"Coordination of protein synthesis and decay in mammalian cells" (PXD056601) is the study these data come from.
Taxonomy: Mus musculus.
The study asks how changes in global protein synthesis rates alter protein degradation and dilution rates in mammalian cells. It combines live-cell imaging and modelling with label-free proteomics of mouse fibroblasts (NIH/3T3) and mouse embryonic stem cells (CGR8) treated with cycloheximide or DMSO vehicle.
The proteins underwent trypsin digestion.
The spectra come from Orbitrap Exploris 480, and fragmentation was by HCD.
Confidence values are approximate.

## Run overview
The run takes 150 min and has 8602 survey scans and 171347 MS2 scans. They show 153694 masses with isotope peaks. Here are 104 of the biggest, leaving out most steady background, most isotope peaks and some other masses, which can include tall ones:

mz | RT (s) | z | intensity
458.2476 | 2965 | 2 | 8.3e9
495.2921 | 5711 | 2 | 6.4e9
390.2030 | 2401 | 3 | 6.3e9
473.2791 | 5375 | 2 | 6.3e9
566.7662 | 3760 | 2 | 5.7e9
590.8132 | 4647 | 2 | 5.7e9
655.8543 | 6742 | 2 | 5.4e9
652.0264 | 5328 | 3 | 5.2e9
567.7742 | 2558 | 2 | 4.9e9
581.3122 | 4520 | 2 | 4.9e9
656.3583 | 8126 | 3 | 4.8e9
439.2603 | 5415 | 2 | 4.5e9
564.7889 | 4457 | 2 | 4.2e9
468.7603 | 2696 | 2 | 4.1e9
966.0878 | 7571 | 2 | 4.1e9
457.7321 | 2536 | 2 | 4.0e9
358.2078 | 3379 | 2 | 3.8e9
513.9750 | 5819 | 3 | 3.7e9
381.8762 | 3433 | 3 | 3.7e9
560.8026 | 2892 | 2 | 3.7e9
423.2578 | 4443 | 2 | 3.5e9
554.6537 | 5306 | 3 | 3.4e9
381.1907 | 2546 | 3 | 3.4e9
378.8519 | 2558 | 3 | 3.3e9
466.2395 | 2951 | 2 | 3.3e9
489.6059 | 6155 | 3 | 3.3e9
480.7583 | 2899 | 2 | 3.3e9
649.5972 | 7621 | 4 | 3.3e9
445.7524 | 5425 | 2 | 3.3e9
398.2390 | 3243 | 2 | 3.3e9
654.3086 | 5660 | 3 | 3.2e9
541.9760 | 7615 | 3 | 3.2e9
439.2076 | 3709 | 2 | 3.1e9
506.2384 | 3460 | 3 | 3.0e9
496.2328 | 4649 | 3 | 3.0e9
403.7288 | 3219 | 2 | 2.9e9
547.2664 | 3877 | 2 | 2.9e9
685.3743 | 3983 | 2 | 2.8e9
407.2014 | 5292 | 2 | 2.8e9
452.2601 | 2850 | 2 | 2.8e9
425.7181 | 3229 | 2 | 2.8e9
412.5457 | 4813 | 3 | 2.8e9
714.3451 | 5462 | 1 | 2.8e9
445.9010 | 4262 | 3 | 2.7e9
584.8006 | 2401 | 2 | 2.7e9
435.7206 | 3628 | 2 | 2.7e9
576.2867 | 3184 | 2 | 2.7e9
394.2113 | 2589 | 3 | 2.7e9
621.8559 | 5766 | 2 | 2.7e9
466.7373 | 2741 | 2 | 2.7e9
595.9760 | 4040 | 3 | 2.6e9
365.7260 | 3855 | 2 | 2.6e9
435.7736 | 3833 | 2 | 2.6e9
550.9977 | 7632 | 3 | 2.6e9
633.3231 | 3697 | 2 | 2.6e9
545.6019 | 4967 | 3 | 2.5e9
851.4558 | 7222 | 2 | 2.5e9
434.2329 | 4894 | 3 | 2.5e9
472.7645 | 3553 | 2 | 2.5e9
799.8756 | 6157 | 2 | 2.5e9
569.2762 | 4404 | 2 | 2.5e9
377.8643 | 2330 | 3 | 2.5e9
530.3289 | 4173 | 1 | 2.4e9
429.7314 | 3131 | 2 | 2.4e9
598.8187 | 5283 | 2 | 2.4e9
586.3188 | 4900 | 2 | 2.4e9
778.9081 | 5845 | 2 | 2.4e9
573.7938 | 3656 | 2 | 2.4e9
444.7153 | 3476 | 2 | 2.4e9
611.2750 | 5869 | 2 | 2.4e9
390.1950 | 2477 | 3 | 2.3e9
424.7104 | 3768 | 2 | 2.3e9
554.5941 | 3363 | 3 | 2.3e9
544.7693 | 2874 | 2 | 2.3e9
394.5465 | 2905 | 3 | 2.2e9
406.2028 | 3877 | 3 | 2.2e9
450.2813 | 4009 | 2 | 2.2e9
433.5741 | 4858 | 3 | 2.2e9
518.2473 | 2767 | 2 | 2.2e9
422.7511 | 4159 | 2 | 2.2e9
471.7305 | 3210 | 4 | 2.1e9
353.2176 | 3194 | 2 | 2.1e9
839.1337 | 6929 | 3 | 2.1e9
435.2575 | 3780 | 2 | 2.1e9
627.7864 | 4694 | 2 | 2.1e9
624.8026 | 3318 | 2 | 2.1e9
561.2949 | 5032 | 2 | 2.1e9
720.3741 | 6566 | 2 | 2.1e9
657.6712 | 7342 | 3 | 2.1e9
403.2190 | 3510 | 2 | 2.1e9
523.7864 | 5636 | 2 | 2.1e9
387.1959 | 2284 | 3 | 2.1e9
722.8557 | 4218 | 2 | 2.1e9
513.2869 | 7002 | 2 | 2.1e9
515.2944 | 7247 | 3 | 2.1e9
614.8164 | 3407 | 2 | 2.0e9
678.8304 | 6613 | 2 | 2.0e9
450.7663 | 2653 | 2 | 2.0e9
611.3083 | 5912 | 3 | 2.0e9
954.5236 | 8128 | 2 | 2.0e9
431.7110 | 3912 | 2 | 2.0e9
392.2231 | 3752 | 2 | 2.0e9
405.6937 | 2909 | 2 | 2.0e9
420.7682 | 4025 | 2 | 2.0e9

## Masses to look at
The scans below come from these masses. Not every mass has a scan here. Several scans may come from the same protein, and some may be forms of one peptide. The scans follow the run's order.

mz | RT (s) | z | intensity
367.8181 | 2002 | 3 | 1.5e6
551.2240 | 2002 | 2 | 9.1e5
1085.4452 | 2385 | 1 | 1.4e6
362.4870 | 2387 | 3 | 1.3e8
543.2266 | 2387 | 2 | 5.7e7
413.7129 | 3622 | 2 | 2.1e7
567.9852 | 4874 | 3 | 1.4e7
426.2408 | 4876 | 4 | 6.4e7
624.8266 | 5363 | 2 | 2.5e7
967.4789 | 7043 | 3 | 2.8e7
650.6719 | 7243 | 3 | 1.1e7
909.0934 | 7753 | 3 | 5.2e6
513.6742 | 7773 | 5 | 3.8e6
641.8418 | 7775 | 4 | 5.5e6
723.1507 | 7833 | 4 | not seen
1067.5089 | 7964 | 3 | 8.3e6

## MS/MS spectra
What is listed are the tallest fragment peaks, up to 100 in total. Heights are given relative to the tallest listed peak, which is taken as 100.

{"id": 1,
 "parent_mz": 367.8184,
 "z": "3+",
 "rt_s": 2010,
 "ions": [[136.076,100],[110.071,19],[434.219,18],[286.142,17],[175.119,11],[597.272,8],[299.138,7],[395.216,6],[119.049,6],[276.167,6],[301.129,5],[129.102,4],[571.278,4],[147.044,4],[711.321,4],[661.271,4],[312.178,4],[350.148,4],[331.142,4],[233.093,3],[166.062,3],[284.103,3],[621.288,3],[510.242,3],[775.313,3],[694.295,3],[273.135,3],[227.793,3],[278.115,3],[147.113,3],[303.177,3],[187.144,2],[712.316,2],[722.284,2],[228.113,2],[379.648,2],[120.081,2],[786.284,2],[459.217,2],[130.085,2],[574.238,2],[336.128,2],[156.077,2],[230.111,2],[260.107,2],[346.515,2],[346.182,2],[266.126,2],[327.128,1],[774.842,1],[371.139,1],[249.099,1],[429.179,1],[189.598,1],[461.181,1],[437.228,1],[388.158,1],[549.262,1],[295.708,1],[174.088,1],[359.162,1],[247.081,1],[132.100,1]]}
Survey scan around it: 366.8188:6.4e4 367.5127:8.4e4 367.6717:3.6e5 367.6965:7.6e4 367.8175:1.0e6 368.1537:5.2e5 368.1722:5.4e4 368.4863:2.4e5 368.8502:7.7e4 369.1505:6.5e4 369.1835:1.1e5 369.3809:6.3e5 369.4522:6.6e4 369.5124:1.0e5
Labelled peaks: 175.12 is y1 +R, 312.18 is y2 +H, 459.22 is y3 +M(+15.99), 230.11 is y3++, 574.24 is y4 +D, 661.27 is y5 +S, 331.14 is y5++, 775.31 is y6 +N, 388.16 is y6++, 327.13 is b2 +YY, 395.22 is y3-CH4SO, 510.24 is y4-CH4SO, 597.27 is y5-CH4SO, 711.32 is y6-CH4SO, 379.65 is y6-NH3++, 461.18 is y7-NH3++, 299.14 is a2, 278.12 is internal YN, 110.07 is imm(H), 136.08 is imm(Y)
Match: YYNSDM(+15.99)HR - confident

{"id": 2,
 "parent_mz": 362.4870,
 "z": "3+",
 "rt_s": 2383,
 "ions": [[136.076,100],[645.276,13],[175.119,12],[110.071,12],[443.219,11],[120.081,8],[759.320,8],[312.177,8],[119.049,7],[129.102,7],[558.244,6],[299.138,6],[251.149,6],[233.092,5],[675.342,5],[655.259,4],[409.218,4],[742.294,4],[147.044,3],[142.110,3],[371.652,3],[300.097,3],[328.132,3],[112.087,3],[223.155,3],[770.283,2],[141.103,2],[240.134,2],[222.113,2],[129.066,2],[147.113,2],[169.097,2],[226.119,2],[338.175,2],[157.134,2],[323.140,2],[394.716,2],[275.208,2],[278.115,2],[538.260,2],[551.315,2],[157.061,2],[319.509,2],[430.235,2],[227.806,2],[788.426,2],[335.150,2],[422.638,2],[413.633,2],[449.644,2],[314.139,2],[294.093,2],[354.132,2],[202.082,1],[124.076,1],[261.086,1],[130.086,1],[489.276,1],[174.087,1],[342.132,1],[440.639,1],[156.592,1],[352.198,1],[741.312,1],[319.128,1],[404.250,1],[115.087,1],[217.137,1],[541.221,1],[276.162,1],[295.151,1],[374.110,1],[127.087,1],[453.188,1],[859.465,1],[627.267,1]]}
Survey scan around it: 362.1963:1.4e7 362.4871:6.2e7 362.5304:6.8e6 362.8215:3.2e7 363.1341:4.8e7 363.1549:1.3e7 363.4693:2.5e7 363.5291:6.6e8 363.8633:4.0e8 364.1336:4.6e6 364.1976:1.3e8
Relative to scan 1, this peptide measures about 15.99 Da lighter. Recurring here: that scan's y1 and y2. Shifted by that mass, divided by the ion's charge: scan 1's y3 to 443.22, y3++ to 222.11, y4 to 558.24, y5 to 645.28, y5++ to 323.14.
Labelled peaks: 175.12 is y1 +R, 312.18 is y2 +H, 156.59 is y2++, 443.22 is y3 +M, 222.11 is y3++, 558.24 is y4 +D, 645.28 is y5 +S, 323.14 is y5++, 759.32 is y6 +N, 295.15 is y2-NH3, 541.22 is y4-NH3, 627.27 is y5-H2O, 314.14 is y5-H2O++, 741.31 is y6-H2O, 742.29 is y6-NH3, 371.65 is y6-NH3++, 299.14 is a2, 174.09 is internal NS-CO, 202.08 is internal NS, 278.12 is internal YN, 110.07 is imm(H), 112.09 is imm(R-NH3), 136.08 is imm(Y)
Match: YYNSDMHR - confident

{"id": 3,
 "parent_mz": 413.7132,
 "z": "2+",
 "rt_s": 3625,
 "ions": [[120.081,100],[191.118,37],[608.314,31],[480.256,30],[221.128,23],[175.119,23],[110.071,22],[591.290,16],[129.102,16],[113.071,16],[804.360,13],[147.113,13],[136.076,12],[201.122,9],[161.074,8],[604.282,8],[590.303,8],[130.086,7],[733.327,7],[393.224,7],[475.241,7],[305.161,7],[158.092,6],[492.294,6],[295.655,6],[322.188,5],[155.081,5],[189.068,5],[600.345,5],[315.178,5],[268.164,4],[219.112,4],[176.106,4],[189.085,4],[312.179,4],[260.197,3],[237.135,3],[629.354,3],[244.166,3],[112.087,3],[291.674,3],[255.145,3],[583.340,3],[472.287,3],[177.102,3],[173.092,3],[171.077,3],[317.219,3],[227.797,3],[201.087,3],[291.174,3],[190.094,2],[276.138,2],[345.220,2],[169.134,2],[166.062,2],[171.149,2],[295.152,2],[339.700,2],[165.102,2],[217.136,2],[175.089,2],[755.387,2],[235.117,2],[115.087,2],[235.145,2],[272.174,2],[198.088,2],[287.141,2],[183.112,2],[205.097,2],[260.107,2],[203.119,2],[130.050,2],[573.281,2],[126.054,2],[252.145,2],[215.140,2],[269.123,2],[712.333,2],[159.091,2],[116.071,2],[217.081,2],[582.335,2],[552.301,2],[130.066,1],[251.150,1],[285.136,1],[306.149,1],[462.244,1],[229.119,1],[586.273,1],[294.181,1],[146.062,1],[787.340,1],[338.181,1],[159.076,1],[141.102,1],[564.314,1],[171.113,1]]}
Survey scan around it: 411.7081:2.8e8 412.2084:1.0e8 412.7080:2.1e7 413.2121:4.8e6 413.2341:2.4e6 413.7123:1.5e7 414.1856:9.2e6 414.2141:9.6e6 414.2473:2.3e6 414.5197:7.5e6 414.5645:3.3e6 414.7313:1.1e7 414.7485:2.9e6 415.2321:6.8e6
Labelled peaks: 175.12 is y1 +R, 322.19 is y2 +F, 393.22 is y3 +A, 480.26 is y4 +S, 608.31 is y5 +Q, 755.39 is y6 +F, 219.11 is b2 +AF, 158.09 is y1-NH3, 305.16 is y2-NH3, 462.24 is y4-H2O, 590.30 is y5-H2O, 591.29 is y5-NH3, 295.66 is y5-H2O++, 191.12 is a2, 159.08 is internal SA, 112.09 is imm(R-NH3), 120.08 is imm(F)
Match: AFQSAFR - confident
Likely interfering peptide: TFGMAEEYHR, charge 3, m/z 414.18; its peaks: 312.18 is y2, 475.24 is y3, 604.28 is y4, 733.33 is y5, 804.36 is y6

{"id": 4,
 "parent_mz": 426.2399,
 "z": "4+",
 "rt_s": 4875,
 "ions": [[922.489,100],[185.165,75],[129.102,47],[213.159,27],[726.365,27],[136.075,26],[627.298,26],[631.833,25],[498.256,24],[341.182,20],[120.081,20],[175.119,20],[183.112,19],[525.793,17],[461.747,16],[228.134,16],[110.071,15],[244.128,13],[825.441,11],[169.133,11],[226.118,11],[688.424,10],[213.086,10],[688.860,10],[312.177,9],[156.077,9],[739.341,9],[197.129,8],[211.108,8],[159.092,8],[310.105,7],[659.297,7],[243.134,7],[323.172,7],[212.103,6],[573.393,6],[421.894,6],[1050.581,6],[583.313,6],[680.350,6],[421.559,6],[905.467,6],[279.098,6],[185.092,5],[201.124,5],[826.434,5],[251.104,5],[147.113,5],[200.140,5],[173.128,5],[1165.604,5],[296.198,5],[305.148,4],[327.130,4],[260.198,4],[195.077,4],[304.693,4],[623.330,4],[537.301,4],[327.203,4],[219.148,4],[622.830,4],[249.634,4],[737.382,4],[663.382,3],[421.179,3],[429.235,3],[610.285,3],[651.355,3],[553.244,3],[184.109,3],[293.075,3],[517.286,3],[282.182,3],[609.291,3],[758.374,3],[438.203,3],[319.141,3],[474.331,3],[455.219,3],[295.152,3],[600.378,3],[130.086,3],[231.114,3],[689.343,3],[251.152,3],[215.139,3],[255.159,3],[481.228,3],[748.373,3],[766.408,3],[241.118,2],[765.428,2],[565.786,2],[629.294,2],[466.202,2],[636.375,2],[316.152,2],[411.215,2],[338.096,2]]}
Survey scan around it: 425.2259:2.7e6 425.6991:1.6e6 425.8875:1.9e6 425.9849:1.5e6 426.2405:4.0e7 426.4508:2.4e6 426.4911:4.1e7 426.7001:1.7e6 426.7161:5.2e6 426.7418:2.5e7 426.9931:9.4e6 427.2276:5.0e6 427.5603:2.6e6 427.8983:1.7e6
Labelled peaks: 175.12 is y1 +R, 312.18 is y2 +H, 498.26 is y3 +W, 249.63 is y3++, 627.30 is y4 +E, 726.37 is y5 +V, 825.44 is y6 +V, 922.49 is y7 +P, 461.75 is y7++, 1050.58 is y8 +K, 525.79 is y8++, 1165.60 is y9 +D, 583.31 is y9++, 631.83 is y10++ +P, 421.56 is y10+++, 688.86 is y11++ +N, 213.16 is b2 +IV, 295.15 is y2-NH3, 481.23 is y3-NH3, 241.12 is y3-NH3++, 609.29 is y4-H2O, 305.15 is y4-H2O++, 905.47 is y7-NH3, 517.29 is y8-NH3++, 622.83 is y10-H2O++, 680.35 is y11-NH3++, 185.17 is a2, 169.13 is internal PV-CO, 184.11 is internal NP-CO, 185.09 is internal PD-CO, 197.13 is internal PV, 200.14 is internal LN-CO, 212.10 is internal NP, 213.09 is internal PD, 228.13 is internal LN, 244.13 is internal DK, 296.20 is internal PVV, 327.13 is internal NPD, 327.20 is internal VLN, 341.18 is internal PDK, 537.30 is internal PDKPV, 636.38 is internal PDKPVV, 748.37 is internal PVVEWH, 110.07 is imm(H), 159.09 is imm(W), 421.89 is y10+++ iso1, 623.33 is y10-H2O++ iso1
Match: IVLNPDKPVVEWHR - confident

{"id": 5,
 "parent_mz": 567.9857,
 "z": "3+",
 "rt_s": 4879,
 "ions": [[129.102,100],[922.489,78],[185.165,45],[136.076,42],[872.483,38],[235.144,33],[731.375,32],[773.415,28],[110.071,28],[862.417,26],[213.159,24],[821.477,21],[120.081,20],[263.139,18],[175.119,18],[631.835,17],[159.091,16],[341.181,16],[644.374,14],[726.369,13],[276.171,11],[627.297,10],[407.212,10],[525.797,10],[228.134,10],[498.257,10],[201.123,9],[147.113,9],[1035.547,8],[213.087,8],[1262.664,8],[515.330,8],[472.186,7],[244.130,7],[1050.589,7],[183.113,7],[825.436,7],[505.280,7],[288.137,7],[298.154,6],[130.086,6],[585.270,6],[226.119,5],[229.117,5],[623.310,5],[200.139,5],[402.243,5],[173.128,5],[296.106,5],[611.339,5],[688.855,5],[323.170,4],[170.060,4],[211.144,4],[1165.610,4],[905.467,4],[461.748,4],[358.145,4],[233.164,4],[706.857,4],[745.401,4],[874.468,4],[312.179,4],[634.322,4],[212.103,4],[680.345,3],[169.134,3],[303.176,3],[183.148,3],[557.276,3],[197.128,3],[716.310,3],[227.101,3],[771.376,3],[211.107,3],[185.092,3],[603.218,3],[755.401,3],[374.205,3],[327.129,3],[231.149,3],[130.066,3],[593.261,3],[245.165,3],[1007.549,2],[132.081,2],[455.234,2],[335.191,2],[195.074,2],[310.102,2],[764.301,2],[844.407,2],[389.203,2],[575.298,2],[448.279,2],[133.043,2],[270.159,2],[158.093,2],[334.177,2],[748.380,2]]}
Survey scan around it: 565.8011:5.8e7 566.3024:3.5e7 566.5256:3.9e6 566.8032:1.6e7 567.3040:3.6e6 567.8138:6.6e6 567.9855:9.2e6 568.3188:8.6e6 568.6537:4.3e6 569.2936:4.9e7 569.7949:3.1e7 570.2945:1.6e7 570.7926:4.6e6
Same neutral mass as scan 4, at another charge and at about the same time. Shared peaks include scan 4's y6, y7, y7++, y8, y8++, y9, y10++ and y11++.
Labelled peaks: 175.12 is y1 +R, 312.18 is y2 +H, 498.26 is y3 +W, 627.30 is y4 +E, 726.37 is y5 +V, 825.44 is y6 +V, 922.49 is y7 +P, 461.75 is y7++, 1050.59 is y8 +K, 525.80 is y8++, 1165.61 is y9 +D, 1262.66 is y10 +P, 631.84 is y10++, 688.86 is y11++ +N, 745.40 is y12++ +L, 213.16 is b2 +IV, 158.09 is y1-NH3, 905.47 is y7-NH3, 680.35 is y11-NH3++, 185.17 is a2, 327.13 is internal NPD, 341.18 is internal PDK, 748.38 is internal PVVEWH, 110.07 is imm(H), 159.09 is imm(W)
Match: IVLNPDKPVVEWHR - confident

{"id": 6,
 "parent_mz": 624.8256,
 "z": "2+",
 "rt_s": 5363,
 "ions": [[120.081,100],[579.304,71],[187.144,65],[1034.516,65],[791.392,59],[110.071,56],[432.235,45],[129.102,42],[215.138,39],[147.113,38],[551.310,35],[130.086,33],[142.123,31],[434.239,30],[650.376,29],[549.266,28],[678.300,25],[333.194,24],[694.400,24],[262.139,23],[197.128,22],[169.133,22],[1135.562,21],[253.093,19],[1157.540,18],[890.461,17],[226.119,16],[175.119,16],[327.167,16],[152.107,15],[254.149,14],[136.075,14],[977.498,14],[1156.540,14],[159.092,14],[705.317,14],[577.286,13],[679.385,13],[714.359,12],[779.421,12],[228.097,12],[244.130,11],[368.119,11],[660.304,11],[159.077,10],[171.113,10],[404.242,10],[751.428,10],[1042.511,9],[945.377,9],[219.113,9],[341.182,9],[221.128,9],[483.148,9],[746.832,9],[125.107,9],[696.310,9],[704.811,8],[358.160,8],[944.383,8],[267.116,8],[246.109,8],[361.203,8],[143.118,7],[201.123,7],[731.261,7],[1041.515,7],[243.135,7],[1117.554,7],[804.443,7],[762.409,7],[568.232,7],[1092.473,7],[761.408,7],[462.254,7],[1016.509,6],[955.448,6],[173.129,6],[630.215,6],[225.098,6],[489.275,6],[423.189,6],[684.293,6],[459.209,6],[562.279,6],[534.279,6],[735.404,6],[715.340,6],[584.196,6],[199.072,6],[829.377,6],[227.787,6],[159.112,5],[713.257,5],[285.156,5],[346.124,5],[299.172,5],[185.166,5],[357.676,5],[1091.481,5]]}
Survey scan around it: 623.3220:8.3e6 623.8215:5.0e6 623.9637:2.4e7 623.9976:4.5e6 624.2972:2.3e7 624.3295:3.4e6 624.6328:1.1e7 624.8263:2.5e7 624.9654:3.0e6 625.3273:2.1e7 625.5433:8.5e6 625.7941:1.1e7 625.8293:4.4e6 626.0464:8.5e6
Labelled peaks: 147.11 is y1 +K, 333.19 is y2 +W, 434.24 is y3 +T, 549.27 is y4 +D, 791.39 is y6 +LE, 890.46 is y7 +V, 977.50 is y8 +S, 1034.52 is y9 +G, 1135.56 is y10 +T, 215.14 is b2 +LT, 129.10 is y1-H2O, 130.09 is y1-NH3, 660.30 is y5-H2O, 1016.51 is y9-H2O, 1117.55 is y10-H2O, 197.13 is b2-H2O, 254.15 is b3-H2O, 341.18 is b4-H2O, 187.14 is a2, 226.12 is internal GSV-H2O, 228.10 is internal TGS-H2O, 244.13 is internal GSV, 246.11 is internal TGS, 346.12 is internal EDT, 358.16 is internal LED, 459.21 is internal LEDT, 159.09 is imm(W)
Match: LTGSVLEDTWK - confident

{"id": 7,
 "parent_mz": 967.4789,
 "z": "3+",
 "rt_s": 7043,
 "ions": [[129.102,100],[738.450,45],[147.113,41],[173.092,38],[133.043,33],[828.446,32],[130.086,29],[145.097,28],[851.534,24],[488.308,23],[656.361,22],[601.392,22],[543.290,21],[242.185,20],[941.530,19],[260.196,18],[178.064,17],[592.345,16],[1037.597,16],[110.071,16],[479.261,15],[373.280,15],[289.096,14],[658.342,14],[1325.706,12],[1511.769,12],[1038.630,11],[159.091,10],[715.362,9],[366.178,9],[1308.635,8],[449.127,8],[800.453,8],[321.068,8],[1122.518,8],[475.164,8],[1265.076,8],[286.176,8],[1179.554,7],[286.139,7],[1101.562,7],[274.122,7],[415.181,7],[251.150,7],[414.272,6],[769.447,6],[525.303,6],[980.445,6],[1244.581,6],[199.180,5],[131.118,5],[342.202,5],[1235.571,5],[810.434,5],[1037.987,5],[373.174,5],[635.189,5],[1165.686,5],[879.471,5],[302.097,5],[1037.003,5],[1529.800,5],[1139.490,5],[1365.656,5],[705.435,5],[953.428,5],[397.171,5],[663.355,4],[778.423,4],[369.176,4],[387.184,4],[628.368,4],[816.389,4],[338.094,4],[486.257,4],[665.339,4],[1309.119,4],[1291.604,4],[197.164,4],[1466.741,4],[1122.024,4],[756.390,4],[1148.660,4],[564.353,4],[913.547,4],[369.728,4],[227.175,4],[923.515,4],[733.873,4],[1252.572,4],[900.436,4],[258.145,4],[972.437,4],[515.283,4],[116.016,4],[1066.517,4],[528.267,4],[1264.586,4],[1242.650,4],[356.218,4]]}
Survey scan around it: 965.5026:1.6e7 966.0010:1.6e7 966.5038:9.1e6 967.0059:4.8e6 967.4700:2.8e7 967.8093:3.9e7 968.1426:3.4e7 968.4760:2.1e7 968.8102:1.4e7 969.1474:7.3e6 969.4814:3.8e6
Labelled peaks: 147.11 is y1 +K, 260.20 is y2 +I, 373.28 is y3 +L, 488.31 is y4 +D, 601.39 is y5 +L, 738.45 is y6 +H, 369.73 is y6++, 851.53 is y7 +L, 1325.71 is y10 +C(+57.02)QW, 663.36 is y10++, 1511.77 is y12 +GE, 756.39 is y12++, 900.44 is y14++ +C(+57.02)Q, 980.45 is y15++ +C(+57.02), 1179.55 is y19++, 173.09 is b2 +TA, 286.18 is b3 +L, 414.27 is b4 +K, 658.34 is b6 +ED, 715.36 is b7 +G, 828.45 is b8 +I, 941.53 is b9 +L, 1101.56 is b10 +C(+57.02), 129.10 is y1-H2O, 130.09 is y1-NH3, 242.19 is y2-H2O, 1235.57 is y20-NH3++, 525.30 is b5-H2O, 810.43 is b8-H2O, 923.52 is b9-H2O, 145.10 is a2, 800.45 is a8, 199.18 is internal IL-CO, 227.18 is internal IL, 251.15 is internal LH, 258.15 is internal KE, 274.12 is internal LC(+57.02), 286.14 is internal DGI, 289.10 is internal C(+57.02)Q, 302.10 is internal EDG, 321.07 is internal C(+57.02)C(+57.02), 342.20 is internal LDL, 366.18 is internal HLD, 373.17 is internal KED, 415.18 is internal EDGI, 449.13 is internal C(+57.02)C(+57.02)Q, 475.16 is internal C(+57.02)QGE, 479.26 is internal LHLD, 486.26 is internal LKED, 110.07 is imm(H), 133.04 is imm(C(cam)), 159.09 is imm(W)
Match: TALKEDGILC(+57.02)C(+57.02)QGEC(+57.02)QWLHLDLIK - confident

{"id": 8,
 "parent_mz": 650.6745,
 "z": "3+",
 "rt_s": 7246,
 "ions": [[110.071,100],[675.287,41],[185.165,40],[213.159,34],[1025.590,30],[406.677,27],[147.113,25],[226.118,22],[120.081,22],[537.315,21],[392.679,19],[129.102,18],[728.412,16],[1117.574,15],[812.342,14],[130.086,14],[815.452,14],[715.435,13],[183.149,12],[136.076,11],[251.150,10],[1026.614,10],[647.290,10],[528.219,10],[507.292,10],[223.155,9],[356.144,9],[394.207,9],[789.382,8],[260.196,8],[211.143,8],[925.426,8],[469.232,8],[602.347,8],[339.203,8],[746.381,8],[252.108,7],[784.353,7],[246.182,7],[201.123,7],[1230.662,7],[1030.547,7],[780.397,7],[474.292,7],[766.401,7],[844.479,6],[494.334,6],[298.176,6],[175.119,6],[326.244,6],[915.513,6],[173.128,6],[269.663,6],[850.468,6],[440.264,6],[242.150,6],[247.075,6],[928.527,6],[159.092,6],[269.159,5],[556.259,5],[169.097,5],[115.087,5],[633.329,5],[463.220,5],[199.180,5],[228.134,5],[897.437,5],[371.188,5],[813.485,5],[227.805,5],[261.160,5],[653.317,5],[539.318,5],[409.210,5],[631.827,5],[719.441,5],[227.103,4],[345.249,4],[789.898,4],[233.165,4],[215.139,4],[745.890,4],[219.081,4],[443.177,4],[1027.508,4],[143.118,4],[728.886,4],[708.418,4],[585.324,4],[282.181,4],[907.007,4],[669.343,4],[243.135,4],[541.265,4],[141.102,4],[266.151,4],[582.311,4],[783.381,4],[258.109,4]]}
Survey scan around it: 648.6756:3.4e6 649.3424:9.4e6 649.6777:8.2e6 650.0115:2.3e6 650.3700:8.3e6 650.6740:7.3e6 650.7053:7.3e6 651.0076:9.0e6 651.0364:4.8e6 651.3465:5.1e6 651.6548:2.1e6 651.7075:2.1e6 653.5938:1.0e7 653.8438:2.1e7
Labelled peaks: 147.11 is y1 +K, 260.20 is y2 +L, 728.41 is y6, 815.45 is y7 +S, 928.53 is y8 +L, 1025.59 is y9 +P, 252.11 is b2 +HN, 528.22 is b4 +FE, 675.29 is b5 +F, 812.34 is b6 +H, 406.68 is b6++, 925.43 is b7 +L, 463.22 is b7++, 789.38 is b13++, 129.10 is y1-H2O, 130.09 is y1-NH3, 1117.57 is b9-H2O, 371.19 is a3, 647.29 is a5, 784.35 is a6, 897.44 is a7, 298.18 is internal PLS, 356.14 is internal PEE, 443.18 is internal SPEE, 469.23 is internal PEEL, 582.31 is internal PEELL, 653.32 is internal PLSPEE, 110.07 is imm(H), 120.08 is imm(F)
Match: HNFEFHLPLSPEELLK - confident

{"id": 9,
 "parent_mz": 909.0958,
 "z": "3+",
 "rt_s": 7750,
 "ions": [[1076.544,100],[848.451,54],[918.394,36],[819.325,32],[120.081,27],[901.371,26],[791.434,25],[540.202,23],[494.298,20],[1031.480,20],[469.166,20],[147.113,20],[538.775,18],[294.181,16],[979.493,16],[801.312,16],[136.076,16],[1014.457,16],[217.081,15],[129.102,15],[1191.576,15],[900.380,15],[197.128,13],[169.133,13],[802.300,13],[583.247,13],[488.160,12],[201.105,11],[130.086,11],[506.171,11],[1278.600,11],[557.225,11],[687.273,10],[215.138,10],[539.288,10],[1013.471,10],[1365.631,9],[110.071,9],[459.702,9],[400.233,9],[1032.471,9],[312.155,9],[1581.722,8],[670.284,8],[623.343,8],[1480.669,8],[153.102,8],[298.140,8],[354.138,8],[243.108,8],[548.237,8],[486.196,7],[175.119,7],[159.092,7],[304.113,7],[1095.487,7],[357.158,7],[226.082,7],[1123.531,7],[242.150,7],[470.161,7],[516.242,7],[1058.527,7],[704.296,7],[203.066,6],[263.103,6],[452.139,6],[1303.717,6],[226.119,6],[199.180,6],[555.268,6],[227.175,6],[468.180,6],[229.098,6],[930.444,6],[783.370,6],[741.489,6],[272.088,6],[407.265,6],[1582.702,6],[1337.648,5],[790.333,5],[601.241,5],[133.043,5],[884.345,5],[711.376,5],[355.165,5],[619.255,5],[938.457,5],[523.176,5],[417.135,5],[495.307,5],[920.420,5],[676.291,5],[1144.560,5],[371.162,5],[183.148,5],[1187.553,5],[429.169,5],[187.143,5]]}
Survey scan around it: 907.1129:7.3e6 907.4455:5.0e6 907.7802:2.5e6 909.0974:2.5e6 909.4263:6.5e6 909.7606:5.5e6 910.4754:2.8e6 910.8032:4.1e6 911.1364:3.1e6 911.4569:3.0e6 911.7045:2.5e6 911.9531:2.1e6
Labelled peaks: 147.11 is y1 +K, 294.18 is y2 +F, 407.27 is y3 +L, 494.30 is y4 +S, 623.34 is y5 +E, 791.43 is y7 +PA, 848.45 is y8 +G, 979.49 is y9 +M, 1076.54 is y10 +P, 538.78 is y10++, 1191.58 is y11 +D, 1278.60 is y12 +S, 1365.63 is y13 +S, 1480.67 is y14 +D, 1581.72 is y15 +T, 243.11 is b2 +QN, 371.16 is b3 +Q, 486.20 is b4 +D, 557.23 is b5 +A, 704.30 is b6 +F, 819.33 is b7 +D, 918.39 is b8 +V, 1031.48 is b9 +I, 1144.56 is b10 +I, 129.10 is y1-H2O, 130.09 is y1-NH3, 1058.53 is y10-H2O, 226.08 is b2-NH3, 354.14 is b3-NH3, 468.18 is b4-H2O, 469.17 is b4-NH3, 540.20 is b5-NH3, 687.27 is b6-NH3, 801.31 is b7-H2O, 802.30 is b7-NH3, 900.38 is b8-H2O, 901.37 is b8-NH3, 1013.47 is b9-H2O, 1014.46 is b9-NH3, 187.14 is internal IT-CO, 197.13 is internal IT-H2O, 199.18 is internal II-CO, 203.07 is internal DS, 215.14 is internal IT, 217.08 is internal TD, 226.12 is internal GPA, 227.18 is internal II, 263.10 is internal FD, 298.14 is internal PAE, 304.11 is internal TDS, 357.16 is internal MGPA, 120.08 is imm(F)
Match: QNQDAFDVIITDSSDPMGPAESLFK - confident

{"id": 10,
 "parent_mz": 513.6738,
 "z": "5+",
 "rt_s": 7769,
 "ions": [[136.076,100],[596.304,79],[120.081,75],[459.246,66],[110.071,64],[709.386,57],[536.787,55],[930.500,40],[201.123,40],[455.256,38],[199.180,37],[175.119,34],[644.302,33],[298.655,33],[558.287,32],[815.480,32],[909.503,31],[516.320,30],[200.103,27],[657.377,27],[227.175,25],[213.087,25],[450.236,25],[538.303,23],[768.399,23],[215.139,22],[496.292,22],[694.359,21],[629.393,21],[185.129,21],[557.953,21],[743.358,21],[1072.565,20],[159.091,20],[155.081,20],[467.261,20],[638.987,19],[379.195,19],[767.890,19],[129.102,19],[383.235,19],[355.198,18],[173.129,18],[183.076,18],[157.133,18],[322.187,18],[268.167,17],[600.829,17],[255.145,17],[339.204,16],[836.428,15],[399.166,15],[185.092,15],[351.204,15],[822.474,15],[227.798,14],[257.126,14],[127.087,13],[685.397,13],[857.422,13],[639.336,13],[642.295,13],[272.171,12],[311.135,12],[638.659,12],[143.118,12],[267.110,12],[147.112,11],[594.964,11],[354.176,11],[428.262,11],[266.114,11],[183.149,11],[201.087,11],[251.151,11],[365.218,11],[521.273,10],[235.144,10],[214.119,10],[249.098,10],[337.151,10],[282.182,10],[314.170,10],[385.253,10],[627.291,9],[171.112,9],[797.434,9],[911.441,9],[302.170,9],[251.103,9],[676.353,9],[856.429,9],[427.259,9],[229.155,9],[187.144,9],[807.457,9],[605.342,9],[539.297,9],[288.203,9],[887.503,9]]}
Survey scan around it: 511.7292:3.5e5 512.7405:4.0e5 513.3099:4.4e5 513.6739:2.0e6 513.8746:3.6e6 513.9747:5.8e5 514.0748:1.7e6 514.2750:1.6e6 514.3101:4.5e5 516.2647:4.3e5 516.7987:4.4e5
Labelled peaks: 175.12 is y1 +R, 322.19 is y2 +F, 459.25 is y3 +H, 596.30 is y4 +H, 298.66 is y4++, 709.39 is y5 +L, 355.20 is y5++, 822.47 is y6 +I, 909.50 is y7 +S, 455.26 is y7++, 1072.57 is y8 +Y, 536.79 is y8++, 694.36 is y11++ +DTV, 767.89 is y12++ +F, 836.43 is y13++ +H, 557.95 is y13+++, 638.66 is y15+++ +LE, 676.35 is y16+++ +I, 200.10 is b2 +AQ, 257.13 is b3 +G, 354.18 is b4 +P, 467.26 is b5 +L, 538.30 is b6 +A, 183.08 is b2-NH3, 337.15 is b4-NH3, 450.24 is b5-NH3, 521.27 is b6-NH3, 127.09 is internal GP-CO, 155.08 is internal GP, 157.13 is internal LA-CO, 173.13 is internal TV-CO, 185.13 is internal LA, 199.18 is internal IL-CO, 201.12 is internal TV, 227.18 is internal IL, 249.10 is internal EH-H2O, 251.10 is internal YS, 251.15 is internal LH, 267.11 is internal EH, 268.17 is internal GPL, 282.18 is internal PLA, 339.20 is internal GPLA, 110.07 is imm(H), 120.08 is imm(F), 136.08 is imm(Y), 558.29 is y13+++ iso1
Match: AQGPLAILEHFDTVYSILHHFR - confident

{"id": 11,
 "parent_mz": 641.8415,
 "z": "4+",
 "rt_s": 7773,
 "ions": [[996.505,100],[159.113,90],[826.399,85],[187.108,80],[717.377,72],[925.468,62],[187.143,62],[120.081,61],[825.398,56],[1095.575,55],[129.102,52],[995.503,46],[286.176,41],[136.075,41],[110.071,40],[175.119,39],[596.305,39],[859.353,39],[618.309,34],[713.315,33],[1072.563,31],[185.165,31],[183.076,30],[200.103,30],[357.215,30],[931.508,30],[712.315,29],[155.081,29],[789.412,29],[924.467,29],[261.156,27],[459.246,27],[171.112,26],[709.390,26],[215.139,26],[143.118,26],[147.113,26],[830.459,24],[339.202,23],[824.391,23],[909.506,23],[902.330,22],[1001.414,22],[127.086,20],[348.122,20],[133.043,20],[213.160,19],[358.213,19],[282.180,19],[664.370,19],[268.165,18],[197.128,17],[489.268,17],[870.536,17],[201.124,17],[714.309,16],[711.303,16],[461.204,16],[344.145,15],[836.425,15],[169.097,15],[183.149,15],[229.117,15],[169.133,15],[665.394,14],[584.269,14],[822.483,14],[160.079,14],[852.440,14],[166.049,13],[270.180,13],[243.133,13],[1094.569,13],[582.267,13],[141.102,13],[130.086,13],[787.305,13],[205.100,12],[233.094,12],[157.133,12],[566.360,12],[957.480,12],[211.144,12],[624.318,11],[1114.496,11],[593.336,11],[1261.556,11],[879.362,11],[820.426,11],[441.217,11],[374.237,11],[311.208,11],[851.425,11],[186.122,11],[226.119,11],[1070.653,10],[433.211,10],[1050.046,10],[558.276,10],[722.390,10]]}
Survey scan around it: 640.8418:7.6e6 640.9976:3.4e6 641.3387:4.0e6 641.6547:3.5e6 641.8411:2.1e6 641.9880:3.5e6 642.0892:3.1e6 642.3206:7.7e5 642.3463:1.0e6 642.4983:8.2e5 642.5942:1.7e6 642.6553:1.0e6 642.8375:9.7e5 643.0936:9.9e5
The same neutral mass as scan 10, in a different charge state and at about the same time. Recurring here: that scan's y1, y3, y4, y5, y6, y7, y8 and y13++.
Labelled peaks: 175.12 is y1 +R, 459.25 is y3 +HF, 596.31 is y4 +H, 709.39 is y5 +L, 822.48 is y6 +I, 909.51 is y7 +S, 1072.56 is y8 +Y, 836.43 is y13++, 957.48 is y15++ +LE, 200.10 is b2 +AQ, 183.08 is b2-NH3, 110.07 is imm(H), 120.08 is imm(F), 136.08 is imm(Y)
Match: AQGPLAILEHFDTVYSILHHFR - fairly confident
Likely interfering peptide: SVVAVLEEFMR, charge 2, m/z 640.34; its peaks: 187.11 is b2, 286.18 is b3, 357.22 is b4, 582.27 is y4, 824.39 is y6

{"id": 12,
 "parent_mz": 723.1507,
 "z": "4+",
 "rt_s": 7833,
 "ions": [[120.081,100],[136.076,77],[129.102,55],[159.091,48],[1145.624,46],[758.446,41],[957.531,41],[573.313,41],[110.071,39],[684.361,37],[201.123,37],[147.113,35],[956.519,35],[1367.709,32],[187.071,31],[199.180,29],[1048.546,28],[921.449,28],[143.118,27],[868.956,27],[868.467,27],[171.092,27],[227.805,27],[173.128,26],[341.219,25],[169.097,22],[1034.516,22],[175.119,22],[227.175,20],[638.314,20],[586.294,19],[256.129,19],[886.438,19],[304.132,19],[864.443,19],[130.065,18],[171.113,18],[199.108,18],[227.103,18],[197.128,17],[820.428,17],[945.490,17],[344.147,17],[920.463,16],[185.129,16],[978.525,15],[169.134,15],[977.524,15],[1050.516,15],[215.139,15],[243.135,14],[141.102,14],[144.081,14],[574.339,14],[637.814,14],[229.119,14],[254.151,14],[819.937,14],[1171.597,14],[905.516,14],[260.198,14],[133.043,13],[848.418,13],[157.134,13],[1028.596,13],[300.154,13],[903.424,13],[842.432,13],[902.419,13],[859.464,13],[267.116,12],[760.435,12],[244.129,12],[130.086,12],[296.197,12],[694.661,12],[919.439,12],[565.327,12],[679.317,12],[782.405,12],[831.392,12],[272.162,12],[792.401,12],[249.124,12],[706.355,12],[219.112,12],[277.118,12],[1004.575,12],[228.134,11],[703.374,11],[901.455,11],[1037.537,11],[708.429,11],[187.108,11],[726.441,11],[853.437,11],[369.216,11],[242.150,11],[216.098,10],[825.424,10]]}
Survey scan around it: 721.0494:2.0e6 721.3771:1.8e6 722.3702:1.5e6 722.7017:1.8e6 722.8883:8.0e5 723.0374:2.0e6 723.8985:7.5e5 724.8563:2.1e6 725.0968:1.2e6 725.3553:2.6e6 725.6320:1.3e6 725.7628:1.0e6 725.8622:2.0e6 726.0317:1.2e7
Labelled peaks: 175.12 is y1 +R, 679.32 is y6, 792.40 is y7 +L, 921.45 is y8 +E, 1034.52 is y9 +L, 1171.60 is y10 +H, 586.29 is y10++, 1367.71 is y12 +PV, 684.36 is y12++, 819.94 is y15++ +TGI, 868.47 is y16++ +P, 227.18 is b2 +LL, 726.44 is b7, 903.42 is y8-H2O, 859.46 is y16-H2O++, 708.43 is b7-H2O, 199.18 is a2, 110.07 is imm(H)
Match: LLEVVTAISDIPTGIPVHLELASMTNR - fairly confident

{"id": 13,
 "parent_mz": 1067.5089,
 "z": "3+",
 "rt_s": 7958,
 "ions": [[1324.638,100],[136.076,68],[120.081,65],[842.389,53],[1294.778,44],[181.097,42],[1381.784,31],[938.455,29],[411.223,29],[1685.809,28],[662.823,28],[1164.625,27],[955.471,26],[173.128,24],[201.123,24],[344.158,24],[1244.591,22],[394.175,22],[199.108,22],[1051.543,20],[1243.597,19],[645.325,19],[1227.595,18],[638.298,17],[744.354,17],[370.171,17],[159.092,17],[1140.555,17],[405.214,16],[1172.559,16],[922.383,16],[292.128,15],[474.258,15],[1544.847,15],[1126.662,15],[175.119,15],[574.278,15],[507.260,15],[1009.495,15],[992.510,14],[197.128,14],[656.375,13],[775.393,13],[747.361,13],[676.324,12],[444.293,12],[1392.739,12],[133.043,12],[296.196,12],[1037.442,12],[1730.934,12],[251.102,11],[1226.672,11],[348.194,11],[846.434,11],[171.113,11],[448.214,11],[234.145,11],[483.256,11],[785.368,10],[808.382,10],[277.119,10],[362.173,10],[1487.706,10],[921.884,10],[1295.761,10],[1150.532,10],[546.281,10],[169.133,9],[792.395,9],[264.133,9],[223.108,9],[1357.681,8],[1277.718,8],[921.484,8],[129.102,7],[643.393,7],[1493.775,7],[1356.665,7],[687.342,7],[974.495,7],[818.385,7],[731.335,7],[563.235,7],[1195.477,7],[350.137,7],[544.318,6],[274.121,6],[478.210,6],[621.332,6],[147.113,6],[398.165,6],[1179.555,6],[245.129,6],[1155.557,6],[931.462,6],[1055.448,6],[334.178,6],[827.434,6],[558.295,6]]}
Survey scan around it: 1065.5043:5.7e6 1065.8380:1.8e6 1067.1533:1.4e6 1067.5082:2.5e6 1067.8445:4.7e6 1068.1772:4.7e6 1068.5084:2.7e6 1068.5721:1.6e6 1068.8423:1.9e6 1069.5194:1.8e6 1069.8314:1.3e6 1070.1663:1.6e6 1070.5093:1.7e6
Labelled peaks: 147.11 is y1 +K, 234.15 is y2 +S, 394.18 is y3 +C(+57.02), 507.26 is y4 +L, 638.30 is y5 +M, 785.37 is y6 +F, 842.39 is y7 +G, 955.47 is y8 +I, 1140.56 is y10 +GQ, 1227.60 is y11 +S, 1324.64 is y12 +P, 662.82 is y12++, 1487.71 is y13 +Y, 744.35 is y13++, 1685.81 is y15 +PT, 201.12 is b2 +SL, 348.19 is b3 +F, 544.32 is b5 +PV, 992.51 is b9, 129.10 is y1-H2O, 245.13 is y4-H2O++, 938.46 is y8-NH3, 974.50 is b9-H2O, 173.13 is a2, 169.13 is internal PV-CO, 171.11 is internal IG, 181.10 is internal PT-H2O, 197.13 is internal PV, 199.11 is internal PT, 274.12 is internal LC(+57.02), 296.20 is internal PVV, 344.16 is internal PTY-H2O, 350.14 is internal DYA, 362.17 is internal PTY, 370.17 is internal PSGQ, 411.22 is internal PVVD, 483.26 is internal PSGQI, 645.33 is internal PVVDYA, 120.08 is imm(F), 133.04 is imm(C(cam)), 136.08 is imm(Y)
Match: SLFPVVDYAYC(+57.02)SIPTYPSGQIGFMLC(+57.02)SK - confident
Likely interfering peptide: QYIWYSPAPFLLPDGLVR, charge 2, m/z 1068.08; its peaks: 175.12 is y1, 292.13 is b2, 405.21 is b3, 444.29 is y4, 656.38 is y6, 1126.66 is y10, 1381.78 is y13, 1544.85 is y14, 1730.93 is y15

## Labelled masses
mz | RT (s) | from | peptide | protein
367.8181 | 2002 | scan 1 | YYNSDM(+15.99)HR | Srm
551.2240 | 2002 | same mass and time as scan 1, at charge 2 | YYNSDM(+15.99)HR | Srm
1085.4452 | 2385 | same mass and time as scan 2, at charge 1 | YYNSDMHR | Srm
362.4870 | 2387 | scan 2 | YYNSDMHR | Srm
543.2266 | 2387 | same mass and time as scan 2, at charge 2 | YYNSDMHR | Srm
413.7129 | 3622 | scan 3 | AFQSAFR | Ncapd2
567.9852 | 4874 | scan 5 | IVLNPDKPVVEWHR | Adpgk
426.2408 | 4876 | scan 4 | IVLNPDKPVVEWHR | Adpgk
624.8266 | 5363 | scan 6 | LTGSVLEDTWK | Paip1
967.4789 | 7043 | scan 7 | TALKEDGILC(+57.02)C(+57.02)QGEC(+57.02)QWLHLDLIK | Srm
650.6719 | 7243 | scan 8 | HNFEFHLPLSPEELLK | Ncapd2
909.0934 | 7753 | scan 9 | QNQDAFDVIITDSSDPMGPAESLFK | Srm
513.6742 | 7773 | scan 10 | AQGPLAILEHFDTVYSILHHFR | Ncapd2
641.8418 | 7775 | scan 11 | AQGPLAILEHFDTVYSILHHFR | Ncapd2
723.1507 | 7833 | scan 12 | LLEVVTAISDIPTGIPVHLELASMTNR | Adpgk
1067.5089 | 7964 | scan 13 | SLFPVVDYAYC(+57.02)SIPTYPSGQIGFMLC(+57.02)SK | Srm

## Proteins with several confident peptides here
- Scans 1, 2, 7, 9 and 13: 4 peptides of Spermidine synthase (Srm, Q64674). These scans cover residues 162-186, 195-218, 226-253 and 278-285 of its 302 residues.
- Scans 3, 8, 10 and 11: 3 peptides of Condensin complex subunit 1 (Ncapd2, Q8K2Z4). These scans cover residues 4-19 and 43-71 of its 1392 residues.
- Scans 4, 5 and 12: 2 peptides of ADP-dependent glucokinase (Adpgk, Q8VDL4). These scans cover residues 278-304 and 444-457 of its 496 residues.